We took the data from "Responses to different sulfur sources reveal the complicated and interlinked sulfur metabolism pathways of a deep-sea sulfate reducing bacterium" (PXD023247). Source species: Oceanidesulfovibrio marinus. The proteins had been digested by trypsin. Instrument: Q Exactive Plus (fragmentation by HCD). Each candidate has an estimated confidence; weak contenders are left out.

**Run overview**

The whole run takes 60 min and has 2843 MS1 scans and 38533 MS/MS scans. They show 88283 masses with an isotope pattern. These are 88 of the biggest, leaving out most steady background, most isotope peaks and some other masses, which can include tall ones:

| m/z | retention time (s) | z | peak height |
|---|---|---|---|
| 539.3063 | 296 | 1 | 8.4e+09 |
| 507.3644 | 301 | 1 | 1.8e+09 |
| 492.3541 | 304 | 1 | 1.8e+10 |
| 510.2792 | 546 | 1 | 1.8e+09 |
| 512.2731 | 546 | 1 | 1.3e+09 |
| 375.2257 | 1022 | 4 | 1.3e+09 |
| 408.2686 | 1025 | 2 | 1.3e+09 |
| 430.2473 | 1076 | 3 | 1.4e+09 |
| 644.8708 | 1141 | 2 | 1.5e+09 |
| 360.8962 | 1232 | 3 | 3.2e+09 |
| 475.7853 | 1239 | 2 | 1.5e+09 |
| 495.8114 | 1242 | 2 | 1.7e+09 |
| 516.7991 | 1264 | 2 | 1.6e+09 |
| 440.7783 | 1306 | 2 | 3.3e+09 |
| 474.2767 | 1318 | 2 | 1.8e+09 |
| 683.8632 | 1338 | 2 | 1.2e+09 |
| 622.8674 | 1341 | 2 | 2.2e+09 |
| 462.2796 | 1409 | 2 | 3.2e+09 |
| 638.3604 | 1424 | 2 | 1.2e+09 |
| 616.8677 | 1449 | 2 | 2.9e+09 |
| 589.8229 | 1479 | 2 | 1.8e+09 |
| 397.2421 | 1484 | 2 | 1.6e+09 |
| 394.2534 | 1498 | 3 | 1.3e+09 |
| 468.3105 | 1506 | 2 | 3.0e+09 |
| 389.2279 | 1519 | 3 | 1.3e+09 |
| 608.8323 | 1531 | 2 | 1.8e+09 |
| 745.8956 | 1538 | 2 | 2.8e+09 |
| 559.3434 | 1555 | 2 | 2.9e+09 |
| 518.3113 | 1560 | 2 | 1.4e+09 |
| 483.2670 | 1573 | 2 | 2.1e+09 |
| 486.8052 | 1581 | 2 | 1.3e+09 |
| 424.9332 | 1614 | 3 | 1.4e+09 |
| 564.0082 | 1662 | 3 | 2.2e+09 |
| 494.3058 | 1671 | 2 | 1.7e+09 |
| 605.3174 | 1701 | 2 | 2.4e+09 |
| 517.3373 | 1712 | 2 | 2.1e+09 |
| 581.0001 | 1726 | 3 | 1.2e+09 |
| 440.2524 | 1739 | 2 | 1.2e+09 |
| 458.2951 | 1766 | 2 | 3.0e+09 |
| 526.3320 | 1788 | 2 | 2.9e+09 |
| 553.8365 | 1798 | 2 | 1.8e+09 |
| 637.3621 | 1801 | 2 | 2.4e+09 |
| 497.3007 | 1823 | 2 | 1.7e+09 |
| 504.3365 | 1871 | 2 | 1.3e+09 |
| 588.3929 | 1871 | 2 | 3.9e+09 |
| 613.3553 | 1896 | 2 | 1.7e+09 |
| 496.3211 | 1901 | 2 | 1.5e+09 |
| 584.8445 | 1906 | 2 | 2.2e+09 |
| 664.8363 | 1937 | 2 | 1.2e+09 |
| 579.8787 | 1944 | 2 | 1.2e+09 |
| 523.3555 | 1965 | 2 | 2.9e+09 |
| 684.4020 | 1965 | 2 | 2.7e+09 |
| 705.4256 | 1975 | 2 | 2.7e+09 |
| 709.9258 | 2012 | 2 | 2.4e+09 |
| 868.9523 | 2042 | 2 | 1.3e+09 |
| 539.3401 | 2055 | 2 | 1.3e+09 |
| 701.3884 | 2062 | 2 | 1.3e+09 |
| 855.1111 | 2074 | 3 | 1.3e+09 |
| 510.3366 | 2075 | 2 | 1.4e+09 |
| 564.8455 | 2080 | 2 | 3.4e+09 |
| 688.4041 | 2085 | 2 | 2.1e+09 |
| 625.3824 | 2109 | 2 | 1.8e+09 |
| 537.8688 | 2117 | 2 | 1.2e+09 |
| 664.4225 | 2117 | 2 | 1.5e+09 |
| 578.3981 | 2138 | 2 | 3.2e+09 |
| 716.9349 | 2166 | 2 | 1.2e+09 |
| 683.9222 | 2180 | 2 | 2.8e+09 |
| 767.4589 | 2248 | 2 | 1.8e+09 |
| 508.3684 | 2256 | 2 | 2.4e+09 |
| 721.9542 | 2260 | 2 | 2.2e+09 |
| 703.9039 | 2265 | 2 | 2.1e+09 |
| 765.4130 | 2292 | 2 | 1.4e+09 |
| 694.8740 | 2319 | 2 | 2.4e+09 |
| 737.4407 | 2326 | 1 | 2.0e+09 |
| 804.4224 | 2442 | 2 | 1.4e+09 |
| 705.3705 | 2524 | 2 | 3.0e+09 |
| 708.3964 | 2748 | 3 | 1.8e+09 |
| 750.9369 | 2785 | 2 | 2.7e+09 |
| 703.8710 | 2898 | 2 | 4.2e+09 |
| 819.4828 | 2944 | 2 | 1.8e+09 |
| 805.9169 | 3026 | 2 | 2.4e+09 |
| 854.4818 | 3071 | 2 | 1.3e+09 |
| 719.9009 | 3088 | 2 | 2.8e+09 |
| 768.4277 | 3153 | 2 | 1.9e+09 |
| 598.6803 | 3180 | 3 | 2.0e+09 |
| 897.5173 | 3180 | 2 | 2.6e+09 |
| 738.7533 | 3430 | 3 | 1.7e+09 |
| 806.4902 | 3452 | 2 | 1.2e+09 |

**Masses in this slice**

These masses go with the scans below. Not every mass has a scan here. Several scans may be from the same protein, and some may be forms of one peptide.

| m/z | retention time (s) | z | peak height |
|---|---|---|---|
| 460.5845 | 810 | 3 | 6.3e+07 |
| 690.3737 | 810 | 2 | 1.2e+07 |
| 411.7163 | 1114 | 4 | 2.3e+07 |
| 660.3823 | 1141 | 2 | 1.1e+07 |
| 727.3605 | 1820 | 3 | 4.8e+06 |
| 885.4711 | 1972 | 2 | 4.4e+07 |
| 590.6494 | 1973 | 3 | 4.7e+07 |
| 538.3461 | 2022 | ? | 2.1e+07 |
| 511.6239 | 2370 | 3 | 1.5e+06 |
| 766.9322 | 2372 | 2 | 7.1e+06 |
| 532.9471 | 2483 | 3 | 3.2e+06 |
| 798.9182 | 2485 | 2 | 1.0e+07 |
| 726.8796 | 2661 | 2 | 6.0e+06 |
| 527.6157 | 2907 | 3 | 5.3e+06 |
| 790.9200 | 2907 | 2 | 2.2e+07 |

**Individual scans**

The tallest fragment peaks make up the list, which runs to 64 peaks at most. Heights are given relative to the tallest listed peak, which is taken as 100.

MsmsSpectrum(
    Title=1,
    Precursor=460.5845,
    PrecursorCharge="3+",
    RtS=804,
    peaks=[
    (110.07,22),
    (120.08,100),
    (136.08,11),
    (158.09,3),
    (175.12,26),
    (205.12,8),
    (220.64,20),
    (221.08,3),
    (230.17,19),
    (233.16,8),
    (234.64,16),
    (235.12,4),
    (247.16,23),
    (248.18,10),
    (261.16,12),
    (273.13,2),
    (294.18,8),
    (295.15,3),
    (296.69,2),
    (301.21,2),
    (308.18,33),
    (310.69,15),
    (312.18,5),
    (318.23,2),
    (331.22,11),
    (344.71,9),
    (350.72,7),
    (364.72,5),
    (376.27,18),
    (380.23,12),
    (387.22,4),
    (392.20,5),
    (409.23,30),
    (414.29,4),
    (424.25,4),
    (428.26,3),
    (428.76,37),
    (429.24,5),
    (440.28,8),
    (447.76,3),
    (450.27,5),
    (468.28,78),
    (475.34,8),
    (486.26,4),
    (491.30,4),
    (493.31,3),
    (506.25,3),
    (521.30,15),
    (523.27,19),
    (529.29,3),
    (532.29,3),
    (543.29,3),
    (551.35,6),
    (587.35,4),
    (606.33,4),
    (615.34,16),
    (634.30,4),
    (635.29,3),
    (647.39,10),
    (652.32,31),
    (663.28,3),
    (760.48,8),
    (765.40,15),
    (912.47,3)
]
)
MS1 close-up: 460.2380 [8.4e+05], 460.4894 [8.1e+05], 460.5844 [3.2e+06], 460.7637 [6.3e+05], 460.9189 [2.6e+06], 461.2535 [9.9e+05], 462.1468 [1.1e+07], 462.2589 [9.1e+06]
Hits:
1. (tmt)-THFLENPHR - 0.99
Peak identities: {"y1 +R": 175.12, "y2 +H": 312.18, "y3 +P": 409.23, "y3++": 205.12, "y4 +N": 523.27, "y5 +E": 652.32, "y6 +L": 765.40, "y7 +F": 912.47, "b1 +(tmt)-T": 331.22, "b2 +H": 468.28, "b2++": 234.64, "b3 +F": 615.34, "b3++": 308.18, "b4++ +L": 364.72, "b5++ +E": 429.24, "b6++ +N": 486.26, "y1-NH3": 158.09, "y2-NH3": 295.15, "y3-NH3": 392.20, "y4-NH3": 506.25, "y5-H2O": 634.30, "y5-NH3": 635.29, "b2-H2O": 450.27, "a2": 440.28, "a3": 587.35, "internal-PH": 235.12, "imm H": 110.07, "imm F": 120.08, "cleaved tag": 230.17}

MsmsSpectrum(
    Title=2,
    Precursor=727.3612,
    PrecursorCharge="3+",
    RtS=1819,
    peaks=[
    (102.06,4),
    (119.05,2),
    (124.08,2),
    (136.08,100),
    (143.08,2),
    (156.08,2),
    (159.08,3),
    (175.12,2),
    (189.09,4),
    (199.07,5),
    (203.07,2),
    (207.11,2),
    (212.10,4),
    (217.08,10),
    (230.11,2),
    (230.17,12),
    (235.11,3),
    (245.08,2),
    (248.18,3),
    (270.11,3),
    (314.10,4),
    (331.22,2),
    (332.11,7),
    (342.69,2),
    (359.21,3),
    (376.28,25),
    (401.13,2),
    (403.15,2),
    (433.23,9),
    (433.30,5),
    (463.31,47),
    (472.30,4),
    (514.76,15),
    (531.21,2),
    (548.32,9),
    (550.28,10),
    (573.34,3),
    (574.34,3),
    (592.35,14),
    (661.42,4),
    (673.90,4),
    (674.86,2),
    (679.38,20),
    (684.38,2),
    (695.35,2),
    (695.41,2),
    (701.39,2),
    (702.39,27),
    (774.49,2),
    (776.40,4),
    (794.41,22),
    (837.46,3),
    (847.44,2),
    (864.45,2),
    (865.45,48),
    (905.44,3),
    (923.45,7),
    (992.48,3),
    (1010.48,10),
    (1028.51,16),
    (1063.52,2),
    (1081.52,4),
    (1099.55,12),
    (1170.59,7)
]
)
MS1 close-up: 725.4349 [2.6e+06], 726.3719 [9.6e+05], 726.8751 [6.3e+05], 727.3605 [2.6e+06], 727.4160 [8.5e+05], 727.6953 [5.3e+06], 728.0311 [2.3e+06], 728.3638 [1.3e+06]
Hits:
1. (tmt)-EITEYYAASEDSESK(tmt) - 0.99
Peak identities: {"y1 +K(tmt)": 376.28, "y2 +S": 463.31, "y3 +E": 592.35, "y4 +S": 679.38, "y5 +D": 794.41, "y6 +E": 923.45, "y7 +S": 1010.48, "y8 +A": 1081.52, "b1 +(tmt)-E": 359.21, "b2 +I": 472.30, "b3 +T": 573.34, "b4 +E": 702.39, "b5 +Y": 865.45, "b6 +Y": 1028.51, "b7 +A": 1099.55, "b8 +A": 1170.59, "y3-H2O": 574.34, "y5-H2O": 776.40, "y6-H2O": 905.44, "y7-H2O": 992.48, "y8-H2O": 1063.52, "b4-H2O": 684.38, "b5-H2O": 847.44, "a1": 331.22, "a5": 837.46, "internal-AA": 143.08, "internal-AS": 159.08, "internal-SE-CO": 189.09, "internal-SE-H2O": 199.07, "internal-DS": 203.07, "internal-YA-CO": 207.11, "internal-AAS-H2O": 212.10, "internal-SE": 217.08, "internal-AAS": 230.11, "internal-YA": 235.11, "internal-ED": 245.08, "internal-SED-H2O": 314.10, "internal-SED": 332.11, "internal-ASED": 403.15, "imm E": 102.06, "imm Y": 136.08, "cleaved tag": 230.17}

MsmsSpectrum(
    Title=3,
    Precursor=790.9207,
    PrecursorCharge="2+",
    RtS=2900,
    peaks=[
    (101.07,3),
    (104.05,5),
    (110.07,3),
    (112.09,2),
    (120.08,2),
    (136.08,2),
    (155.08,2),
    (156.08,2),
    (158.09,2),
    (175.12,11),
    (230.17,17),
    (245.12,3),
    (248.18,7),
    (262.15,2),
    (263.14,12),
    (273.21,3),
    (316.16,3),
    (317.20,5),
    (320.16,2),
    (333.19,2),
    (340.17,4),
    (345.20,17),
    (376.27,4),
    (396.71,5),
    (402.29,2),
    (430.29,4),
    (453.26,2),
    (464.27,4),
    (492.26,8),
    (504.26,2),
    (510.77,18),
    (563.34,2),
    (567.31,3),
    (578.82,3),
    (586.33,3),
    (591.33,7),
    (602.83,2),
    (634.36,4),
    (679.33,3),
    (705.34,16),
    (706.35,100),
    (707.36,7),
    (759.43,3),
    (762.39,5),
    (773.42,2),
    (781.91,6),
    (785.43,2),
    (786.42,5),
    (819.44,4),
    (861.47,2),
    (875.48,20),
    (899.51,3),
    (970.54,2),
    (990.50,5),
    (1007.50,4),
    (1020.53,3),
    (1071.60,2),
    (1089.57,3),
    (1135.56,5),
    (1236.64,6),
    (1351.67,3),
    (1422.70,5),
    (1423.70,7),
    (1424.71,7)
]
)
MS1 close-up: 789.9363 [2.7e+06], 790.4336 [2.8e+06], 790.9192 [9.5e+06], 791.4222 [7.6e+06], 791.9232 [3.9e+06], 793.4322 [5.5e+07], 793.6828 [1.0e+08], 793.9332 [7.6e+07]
Hits:
1. (tmt)-DFVDLGMQIASR - 0.99
Peak identities: {"y1 +R": 175.12, "y2 +S": 262.15, "y3 +A": 333.19, "y7": 762.39, "y8 +L": 875.48, "y9 +D": 990.50, "y10 +V": 1089.57, "y11 +F": 1236.64, "b1 +(tmt)-D": 345.20, "b2 +F": 492.26, "b3 +V": 591.33, "b5 +DL": 819.44, "b7 +GM": 1007.50, "b8 +Q": 1135.56, "y1-NH3": 158.09, "y2-NH3": 245.12, "y3-NH3": 316.16, "a1": 317.20, "a2": 464.27, "a3": 563.34, "prec-H2O++": 781.91, "imm Q": 101.07, "imm M": 104.05, "imm R-NH3": 112.09, "imm F": 120.08, "cleaved tag": 230.17}

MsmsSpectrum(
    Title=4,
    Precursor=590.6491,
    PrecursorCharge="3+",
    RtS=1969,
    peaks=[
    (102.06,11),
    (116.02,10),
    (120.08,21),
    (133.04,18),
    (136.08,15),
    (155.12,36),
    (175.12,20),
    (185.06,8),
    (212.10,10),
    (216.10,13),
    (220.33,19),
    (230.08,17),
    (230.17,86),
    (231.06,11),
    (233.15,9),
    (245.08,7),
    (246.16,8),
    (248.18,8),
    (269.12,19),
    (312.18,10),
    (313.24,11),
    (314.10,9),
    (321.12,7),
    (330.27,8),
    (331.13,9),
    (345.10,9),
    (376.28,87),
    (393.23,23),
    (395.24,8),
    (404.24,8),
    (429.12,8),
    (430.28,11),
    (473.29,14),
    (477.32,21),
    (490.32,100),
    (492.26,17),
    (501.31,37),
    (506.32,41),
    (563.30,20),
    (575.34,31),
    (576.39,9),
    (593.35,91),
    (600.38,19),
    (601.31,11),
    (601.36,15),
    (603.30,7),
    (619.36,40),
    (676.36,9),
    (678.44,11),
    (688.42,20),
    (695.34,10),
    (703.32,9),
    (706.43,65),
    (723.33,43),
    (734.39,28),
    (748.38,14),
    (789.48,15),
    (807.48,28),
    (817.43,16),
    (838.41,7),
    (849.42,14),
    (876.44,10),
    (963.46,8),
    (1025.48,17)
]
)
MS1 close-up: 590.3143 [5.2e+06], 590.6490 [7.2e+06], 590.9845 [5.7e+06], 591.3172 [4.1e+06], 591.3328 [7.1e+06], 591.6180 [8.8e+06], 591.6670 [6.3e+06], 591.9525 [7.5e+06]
Hits:
1. (tmt)-YLSLTNDDENK(tmt) - 0.99
Peak identities: {"y1 +K(tmt)": 376.28, "y2 +N": 490.32, "y3 +E": 619.36, "y4 +D": 734.39, "y5 +D": 849.42, "y6 +N": 963.46, "b1 +(tmt)-Y": 393.23, "b2 +L": 506.32, "b3 +S": 593.35, "b4 +L": 706.43, "b5 +T": 807.48, "y2-NH3": 473.29, "y3-H2O": 601.36, "b3-H2O": 575.34, "b4-H2O": 688.42, "b5-H2O": 789.48, "a4": 678.44, "internal-TN": 216.10, "internal-ND": 230.08, "internal-DD": 231.06, "internal-DE": 245.08, "internal-TND": 331.13, "internal-NDD": 345.10, "imm E": 102.06, "imm Y": 136.08, "cleaved tag": 230.17}

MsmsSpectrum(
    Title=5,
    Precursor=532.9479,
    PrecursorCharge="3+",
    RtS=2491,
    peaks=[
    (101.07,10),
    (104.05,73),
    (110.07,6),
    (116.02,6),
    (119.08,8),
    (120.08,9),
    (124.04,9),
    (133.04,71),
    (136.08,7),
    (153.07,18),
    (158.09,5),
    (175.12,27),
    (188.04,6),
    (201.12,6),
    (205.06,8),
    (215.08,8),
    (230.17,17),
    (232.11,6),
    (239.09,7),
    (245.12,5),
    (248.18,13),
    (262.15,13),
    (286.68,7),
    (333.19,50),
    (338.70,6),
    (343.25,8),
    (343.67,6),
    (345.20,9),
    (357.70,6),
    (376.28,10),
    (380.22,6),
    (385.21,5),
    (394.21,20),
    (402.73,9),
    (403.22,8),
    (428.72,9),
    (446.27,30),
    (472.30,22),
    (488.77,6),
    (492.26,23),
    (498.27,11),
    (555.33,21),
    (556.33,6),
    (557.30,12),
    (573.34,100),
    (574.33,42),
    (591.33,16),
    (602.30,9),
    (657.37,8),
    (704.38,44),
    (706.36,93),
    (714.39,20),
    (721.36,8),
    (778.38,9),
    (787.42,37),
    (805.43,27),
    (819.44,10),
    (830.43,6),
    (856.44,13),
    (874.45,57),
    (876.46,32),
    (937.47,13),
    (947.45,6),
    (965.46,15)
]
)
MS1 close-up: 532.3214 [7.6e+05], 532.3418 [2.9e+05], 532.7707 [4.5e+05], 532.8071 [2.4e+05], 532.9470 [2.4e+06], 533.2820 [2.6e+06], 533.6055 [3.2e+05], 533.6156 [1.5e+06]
Relative to scan 3, this peptide measures about 16.00 Da heavier. Shared peaks include scan 3's b1, b2, b3, b5, y1, y2 and y3. Shifted by that mass: scan 3's y7 to 778.38.
Hits:
1. (tmt)-DFVDLGM(ox)QIASR - 0.99
Peak identities: {"y1 +R": 175.12, "y2 +S": 262.15, "y3 +A": 333.19, "y4 +I": 446.27, "y5 +Q": 574.33, "y6 +M(ox)": 721.36, "y7 +G": 778.38, "b1 +(tmt)-D": 345.20, "b2 +F": 492.26, "b3 +V": 591.33, "b4 +D": 706.36, "b5 +L": 819.44, "b6 +G": 876.46, "y1-NH3": 158.09, "y2-NH3": 245.12, "y5-NH3": 557.30, "y6-CH4SO": 657.37, "y7-CH4SO": 714.39, "internal-GM(ox)": 205.06, "internal-VDLG": 385.21, "imm Q": 101.07, "imm M": 104.05, "imm F": 120.08, "cleaved tag": 230.17}

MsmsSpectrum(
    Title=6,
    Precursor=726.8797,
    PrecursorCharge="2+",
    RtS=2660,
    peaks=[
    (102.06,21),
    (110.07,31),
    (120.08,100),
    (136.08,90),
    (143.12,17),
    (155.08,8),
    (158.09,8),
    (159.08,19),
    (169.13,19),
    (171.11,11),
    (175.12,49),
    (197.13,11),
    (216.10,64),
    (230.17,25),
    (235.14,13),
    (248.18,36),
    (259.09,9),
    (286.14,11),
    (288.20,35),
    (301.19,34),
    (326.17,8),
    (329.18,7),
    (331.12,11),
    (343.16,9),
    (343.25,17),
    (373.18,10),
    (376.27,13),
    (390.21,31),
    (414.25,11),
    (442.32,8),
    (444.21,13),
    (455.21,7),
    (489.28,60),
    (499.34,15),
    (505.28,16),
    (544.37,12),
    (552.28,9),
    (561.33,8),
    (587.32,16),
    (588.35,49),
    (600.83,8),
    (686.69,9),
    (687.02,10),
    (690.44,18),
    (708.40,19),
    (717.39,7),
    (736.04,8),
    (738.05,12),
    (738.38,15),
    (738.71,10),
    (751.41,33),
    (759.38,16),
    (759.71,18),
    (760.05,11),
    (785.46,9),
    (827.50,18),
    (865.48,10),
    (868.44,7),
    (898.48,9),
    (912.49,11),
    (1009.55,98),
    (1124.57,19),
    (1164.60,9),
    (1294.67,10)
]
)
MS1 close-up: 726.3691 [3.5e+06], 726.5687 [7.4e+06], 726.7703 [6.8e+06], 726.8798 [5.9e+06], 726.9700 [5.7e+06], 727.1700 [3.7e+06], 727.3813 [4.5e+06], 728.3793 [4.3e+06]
Hits:
1. TGGIDPGFFTATIR - 0.99
Peak identities: {"y1 +R": 175.12, "y2 +I": 288.20, "y5 +TAT": 561.33, "y6 +F": 708.40, "y8 +GF": 912.49, "y9 +P": 1009.55, "y9++": 505.28, "y10 +D": 1124.57, "y12 +GI": 1294.67, "b2 +TG": 159.08, "b3 +G": 216.10, "b4 +I": 329.18, "b5 +D": 444.21, "y1-NH3": 158.09, "a4": 301.19, "internal-IDP": 326.17, "internal-GGID": 343.16, "imm F": 120.08}

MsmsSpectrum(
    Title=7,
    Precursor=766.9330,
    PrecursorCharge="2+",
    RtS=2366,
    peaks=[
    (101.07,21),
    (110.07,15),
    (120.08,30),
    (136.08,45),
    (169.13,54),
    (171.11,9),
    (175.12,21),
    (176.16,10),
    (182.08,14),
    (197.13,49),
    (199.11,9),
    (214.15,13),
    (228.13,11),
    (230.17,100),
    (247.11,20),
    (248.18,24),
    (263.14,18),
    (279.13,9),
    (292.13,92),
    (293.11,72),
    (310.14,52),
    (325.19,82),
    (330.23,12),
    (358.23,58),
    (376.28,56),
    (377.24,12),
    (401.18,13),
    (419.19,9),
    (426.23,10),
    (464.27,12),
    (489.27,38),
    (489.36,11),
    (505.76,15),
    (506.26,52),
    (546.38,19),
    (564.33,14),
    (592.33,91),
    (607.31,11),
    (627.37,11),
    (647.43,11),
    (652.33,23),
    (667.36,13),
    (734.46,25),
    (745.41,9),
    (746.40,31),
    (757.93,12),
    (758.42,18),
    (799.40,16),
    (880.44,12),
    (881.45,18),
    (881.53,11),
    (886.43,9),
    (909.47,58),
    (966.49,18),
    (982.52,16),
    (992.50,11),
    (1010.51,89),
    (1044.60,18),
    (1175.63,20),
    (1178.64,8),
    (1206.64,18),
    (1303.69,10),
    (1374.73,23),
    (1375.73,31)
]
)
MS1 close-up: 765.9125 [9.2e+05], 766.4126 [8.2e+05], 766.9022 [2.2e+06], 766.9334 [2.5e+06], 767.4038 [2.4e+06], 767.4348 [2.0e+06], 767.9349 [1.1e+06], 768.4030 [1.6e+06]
Hits:
1. (tmt)-QMYFSTGLK(tmt) - 0.99
Peak identities: {"y1 +K(tmt)": 376.28, "y2 +L": 489.36, "y3 +G": 546.38, "y4 +T": 647.43, "y5 +S": 734.46, "y6 +F": 881.53, "y7 +Y": 1044.60, "y8 +M": 1175.63, "b1 +(tmt)-Q": 358.23, "b2 +M": 489.27, "b3 +Y": 652.33, "b4 +F": 799.40, "b5 +S": 886.43, "a1": 330.23, "prec-H2O++": 757.93, "prec-NH3++": 758.42, "imm Q": 101.07, "imm F": 120.08, "imm Y": 136.08, "cleaved tag": 230.17}

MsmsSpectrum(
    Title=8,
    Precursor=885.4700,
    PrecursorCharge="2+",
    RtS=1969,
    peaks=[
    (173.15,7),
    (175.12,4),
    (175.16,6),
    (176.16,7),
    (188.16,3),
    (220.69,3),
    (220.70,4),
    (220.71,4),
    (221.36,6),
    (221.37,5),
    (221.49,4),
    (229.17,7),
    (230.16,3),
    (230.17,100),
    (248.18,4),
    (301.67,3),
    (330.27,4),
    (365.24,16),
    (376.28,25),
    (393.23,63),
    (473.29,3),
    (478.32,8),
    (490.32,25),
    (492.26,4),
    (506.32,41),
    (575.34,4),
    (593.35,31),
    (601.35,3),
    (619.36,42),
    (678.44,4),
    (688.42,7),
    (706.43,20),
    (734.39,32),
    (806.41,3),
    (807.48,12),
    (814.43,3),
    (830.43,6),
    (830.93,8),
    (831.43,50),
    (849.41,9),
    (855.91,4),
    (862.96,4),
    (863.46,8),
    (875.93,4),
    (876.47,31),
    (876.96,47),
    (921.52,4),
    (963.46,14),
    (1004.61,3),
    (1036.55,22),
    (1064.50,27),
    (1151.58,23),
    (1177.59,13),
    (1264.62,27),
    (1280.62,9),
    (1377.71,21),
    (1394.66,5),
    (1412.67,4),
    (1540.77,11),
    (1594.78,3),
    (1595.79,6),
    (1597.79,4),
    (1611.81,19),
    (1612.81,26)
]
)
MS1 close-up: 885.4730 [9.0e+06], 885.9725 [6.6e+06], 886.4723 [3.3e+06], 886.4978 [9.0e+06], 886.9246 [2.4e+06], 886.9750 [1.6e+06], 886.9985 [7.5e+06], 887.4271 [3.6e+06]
The same neutral mass as scan 4, at another charge and at about the same time. Shared peaks include scan 4's b4, b5, y1, y2, y3, y4, y5 and y6.
Hits:
1. (tmt)-YLSLTNDDENK(tmt) - 0.99
Peak identities: {"y1 +K(tmt)": 376.28, "y2 +N": 490.32, "y3 +E": 619.36, "y4 +D": 734.39, "y5 +D": 849.41, "y6 +N": 963.46, "y7 +T": 1064.50, "y8 +L": 1177.59, "y9 +S": 1264.62, "y10 +L": 1377.71, "b1 +(tmt)-Y": 393.23, "b2 +L": 506.32, "b3 +S": 593.35, "b4 +L": 706.43, "b5 +T": 807.48, "b6 +N": 921.52, "b7 +D": 1036.55, "b8 +D": 1151.58, "b9 +E": 1280.62, "b10 +N": 1394.66, "y2-NH3": 473.29, "y3-H2O": 601.35, "b3-H2O": 575.34, "b4-H2O": 688.42, "a1": 365.24, "a2": 478.32, "a4": 678.44, "prec-H2O++": 876.47, "prec-NH3++": 876.96, "cleaved tag": 230.17}

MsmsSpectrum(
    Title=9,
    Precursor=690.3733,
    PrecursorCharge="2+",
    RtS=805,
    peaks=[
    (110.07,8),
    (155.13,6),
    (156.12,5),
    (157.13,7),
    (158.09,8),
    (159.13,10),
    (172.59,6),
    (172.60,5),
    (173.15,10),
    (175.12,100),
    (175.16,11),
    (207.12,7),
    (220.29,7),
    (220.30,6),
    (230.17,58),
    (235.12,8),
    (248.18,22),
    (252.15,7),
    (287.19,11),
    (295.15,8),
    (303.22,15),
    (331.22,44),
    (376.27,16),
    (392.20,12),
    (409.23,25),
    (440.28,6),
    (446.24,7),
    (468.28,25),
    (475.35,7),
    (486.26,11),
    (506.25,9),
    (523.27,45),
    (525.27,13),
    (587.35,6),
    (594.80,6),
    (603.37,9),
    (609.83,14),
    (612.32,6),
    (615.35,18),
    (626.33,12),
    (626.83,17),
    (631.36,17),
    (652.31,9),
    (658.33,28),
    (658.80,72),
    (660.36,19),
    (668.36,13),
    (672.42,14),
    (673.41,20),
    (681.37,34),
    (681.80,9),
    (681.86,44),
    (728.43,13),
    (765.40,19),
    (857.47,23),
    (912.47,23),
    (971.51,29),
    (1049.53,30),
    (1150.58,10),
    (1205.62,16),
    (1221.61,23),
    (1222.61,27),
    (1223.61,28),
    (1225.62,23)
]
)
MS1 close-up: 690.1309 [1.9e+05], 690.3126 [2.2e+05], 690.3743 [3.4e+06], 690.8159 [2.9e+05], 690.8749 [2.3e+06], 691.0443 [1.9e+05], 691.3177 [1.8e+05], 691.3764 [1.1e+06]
Same neutral mass as scan 1, in a different charge state and at about the same time. The peaks in common include scan 1's b3, b6++, y1, y3, y4, y5, y6 and y7.
Hits:
1. (tmt)-THFLENPHR - 0.99
Peak identities: {"y1 +R": 175.12, "y3 +PH": 409.23, "y4 +N": 523.27, "y5 +E": 652.31, "y6 +L": 765.40, "y7 +F": 912.47, "y8 +H": 1049.53, "y8++": 525.27, "b1 +(tmt)-T": 331.22, "b2 +H": 468.28, "b3 +F": 615.35, "b4 +L": 728.43, "b5 +E": 857.47, "b6 +N": 971.51, "b6++": 486.26, "b8 +PH": 1205.62, "y1-NH3": 158.09, "y2-NH3": 295.15, "y3-NH3": 392.20, "y4-NH3": 506.25, "b8-NH3++": 594.80, "a1": 303.22, "a2": 440.28, "a3": 587.35, "prec-H2O++": 681.37, "prec-NH3++": 681.86, "internal-PH-CO": 207.12, "internal-PH": 235.12, "imm H": 110.07, "cleaved tag": 230.17}

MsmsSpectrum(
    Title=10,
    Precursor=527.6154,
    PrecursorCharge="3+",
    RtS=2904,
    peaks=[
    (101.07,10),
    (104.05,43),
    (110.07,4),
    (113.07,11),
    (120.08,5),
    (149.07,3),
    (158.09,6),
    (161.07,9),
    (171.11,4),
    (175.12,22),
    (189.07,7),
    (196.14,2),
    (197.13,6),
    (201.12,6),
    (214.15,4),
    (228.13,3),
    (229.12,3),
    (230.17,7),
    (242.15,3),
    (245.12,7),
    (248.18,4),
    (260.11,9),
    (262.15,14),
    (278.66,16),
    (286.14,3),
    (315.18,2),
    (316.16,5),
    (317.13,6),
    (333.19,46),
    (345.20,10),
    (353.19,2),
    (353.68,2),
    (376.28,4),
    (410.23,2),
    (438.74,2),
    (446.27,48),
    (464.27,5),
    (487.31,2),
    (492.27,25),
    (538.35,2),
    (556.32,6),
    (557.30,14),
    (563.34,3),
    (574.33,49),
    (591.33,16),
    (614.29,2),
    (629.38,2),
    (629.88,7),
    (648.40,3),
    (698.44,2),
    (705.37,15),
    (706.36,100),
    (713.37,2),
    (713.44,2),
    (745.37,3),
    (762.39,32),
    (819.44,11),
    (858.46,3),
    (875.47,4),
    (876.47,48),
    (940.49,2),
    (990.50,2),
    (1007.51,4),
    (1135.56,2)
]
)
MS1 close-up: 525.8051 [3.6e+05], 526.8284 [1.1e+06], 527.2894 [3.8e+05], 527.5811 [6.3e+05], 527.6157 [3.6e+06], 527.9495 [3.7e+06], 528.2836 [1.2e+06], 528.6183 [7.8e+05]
The same neutral mass as scan 3, in a different charge state and at about the same time. The peaks in common include that scan's b7, b8, y1, y2, y3, y7, y8 and y9.
Hits:
1. (tmt)-DFVDLGMQIASR - 0.99
Peak identities: {"y1 +R": 175.12, "y2 +S": 262.15, "y3 +A": 333.19, "y4 +I": 446.27, "y5 +Q": 574.33, "y6 +M": 705.37, "y6++": 353.19, "y7 +G": 762.39, "y8 +L": 875.47, "y9 +D": 990.50, "b1 +(tmt)-D": 345.20, "b2 +F": 492.27, "b3 +V": 591.33, "b4 +D": 706.36, "b5 +L": 819.44, "b6 +G": 876.47, "b7 +M": 1007.51, "b8 +Q": 1135.56, "y1-NH3": 158.09, "y2-NH3": 245.12, "y3-H2O": 315.18, "y3-NH3": 316.16, "y5-H2O": 556.32, "y5-NH3": 557.30, "y5-H2O++": 278.66, "y7-NH3": 745.37, "b6-H2O": 858.46, "a2": 464.27, "a3": 563.34, "internal-GM-CO": 161.07, "internal-LG": 171.11, "internal-GM": 189.07, "internal-DL-CO": 201.12, "internal-QI-CO": 214.15, "internal-DL": 229.12, "internal-QI": 242.15, "internal-MQ": 260.11, "internal-DLG": 286.14, "internal-GMQ": 317.13, "imm Q": 101.07, "imm M": 104.05, "imm F": 120.08, "cleaved tag": 230.17}

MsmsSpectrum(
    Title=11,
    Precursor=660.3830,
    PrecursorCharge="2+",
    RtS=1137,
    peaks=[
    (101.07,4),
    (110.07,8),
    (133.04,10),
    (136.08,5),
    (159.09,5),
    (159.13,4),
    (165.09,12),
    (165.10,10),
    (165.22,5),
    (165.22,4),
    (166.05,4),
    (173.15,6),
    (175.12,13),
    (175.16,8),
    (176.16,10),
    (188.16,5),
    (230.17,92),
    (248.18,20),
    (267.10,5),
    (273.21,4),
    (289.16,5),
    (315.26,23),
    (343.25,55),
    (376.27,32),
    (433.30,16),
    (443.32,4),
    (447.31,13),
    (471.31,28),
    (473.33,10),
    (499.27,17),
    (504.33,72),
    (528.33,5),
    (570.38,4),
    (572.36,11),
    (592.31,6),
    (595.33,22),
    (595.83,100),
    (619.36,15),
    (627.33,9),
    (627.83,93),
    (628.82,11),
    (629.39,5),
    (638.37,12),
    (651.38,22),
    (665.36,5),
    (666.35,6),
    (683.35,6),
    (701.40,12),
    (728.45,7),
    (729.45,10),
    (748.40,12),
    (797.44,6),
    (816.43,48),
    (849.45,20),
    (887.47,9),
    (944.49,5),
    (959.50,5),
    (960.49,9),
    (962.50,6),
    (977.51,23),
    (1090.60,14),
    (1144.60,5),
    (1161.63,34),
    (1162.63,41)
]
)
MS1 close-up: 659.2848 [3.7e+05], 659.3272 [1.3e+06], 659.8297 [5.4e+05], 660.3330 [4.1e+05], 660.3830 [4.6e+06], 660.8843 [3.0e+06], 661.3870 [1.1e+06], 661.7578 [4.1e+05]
Hits:
1. (tmt)-LQTEDAGK(tmt) - 0.99
Peak identities: {"y1 +K(tmt)": 376.27, "y2 +G": 433.30, "y3 +A": 504.33, "y4 +D": 619.36, "y5 +E": 748.40, "y6 +T": 849.45, "y7 +Q": 977.51, "b1 +(tmt)-L": 343.25, "b2 +Q": 471.31, "b3 +T": 572.36, "b4 +E": 701.40, "b5 +D": 816.43, "b6 +A": 887.47, "b7 +G": 944.49, "y7-H2O": 959.50, "y7-NH3": 960.49, "a1": 315.26, "a2": 443.32, "prec-H2O++": 651.38, "imm Q": 101.07, "cleaved tag": 230.17}

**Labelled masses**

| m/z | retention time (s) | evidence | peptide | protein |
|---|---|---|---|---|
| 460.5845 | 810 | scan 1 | (tmt)-THFLENPHR | Peptidase M16 (A0ABX6NEW2) |
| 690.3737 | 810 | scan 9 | (tmt)-THFLENPHR | Peptidase M16 (A0ABX6NEW2) |
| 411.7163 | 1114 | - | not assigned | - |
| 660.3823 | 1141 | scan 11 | (tmt)-LQTEDAGK(tmt) | Peptidase M16 (A0ABX6NEW2) |
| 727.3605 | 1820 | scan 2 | (tmt)-EITEYYAASEDSESK(tmt) | Peptidase M16 (A0ABX6NEW2) |
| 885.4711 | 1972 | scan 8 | (tmt)-YLSLTNDDENK(tmt) | Peptidase M16 (A0ABX6NEW2) |
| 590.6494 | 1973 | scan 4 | (tmt)-YLSLTNDDENK(tmt) | Peptidase M16 (A0ABX6NEW2) |
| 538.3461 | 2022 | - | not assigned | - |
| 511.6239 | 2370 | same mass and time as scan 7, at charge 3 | (tmt)-QMYFSTGLK(tmt) | Peptidase M16 (A0ABX6NEW2) |
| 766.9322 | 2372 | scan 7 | (tmt)-QMYFSTGLK(tmt) | Peptidase M16 (A0ABX6NEW2) |
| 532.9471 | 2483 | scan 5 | (tmt)-DFVDLGM(ox)QIASR | Peptidase M16 (A0ABX6NEW2) |
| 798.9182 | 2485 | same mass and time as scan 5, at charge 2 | (tmt)-DFVDLGM(ox)QIASR | Peptidase M16 (A0ABX6NEW2) |
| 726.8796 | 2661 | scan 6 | TGGIDPGFFTATIR | Peptidase M16 (A0ABX6NEW2) |
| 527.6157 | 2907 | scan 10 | (tmt)-DFVDLGMQIASR | Peptidase M16 (A0ABX6NEW2) |
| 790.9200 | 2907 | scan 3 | (tmt)-DFVDLGMQIASR | Peptidase M16 (A0ABX6NEW2) |

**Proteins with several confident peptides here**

- Scans 1, 2, 3, 4, 5, 6, 7, 8, 9, 10 and 11: 7 peptides of Peptidase M16 (E8L03_09480, A0ABX6NEW2). These scans cover residues 36-46, 264-278, 343-351, 451-459, 474-481 and 593-618 of its 985 residues.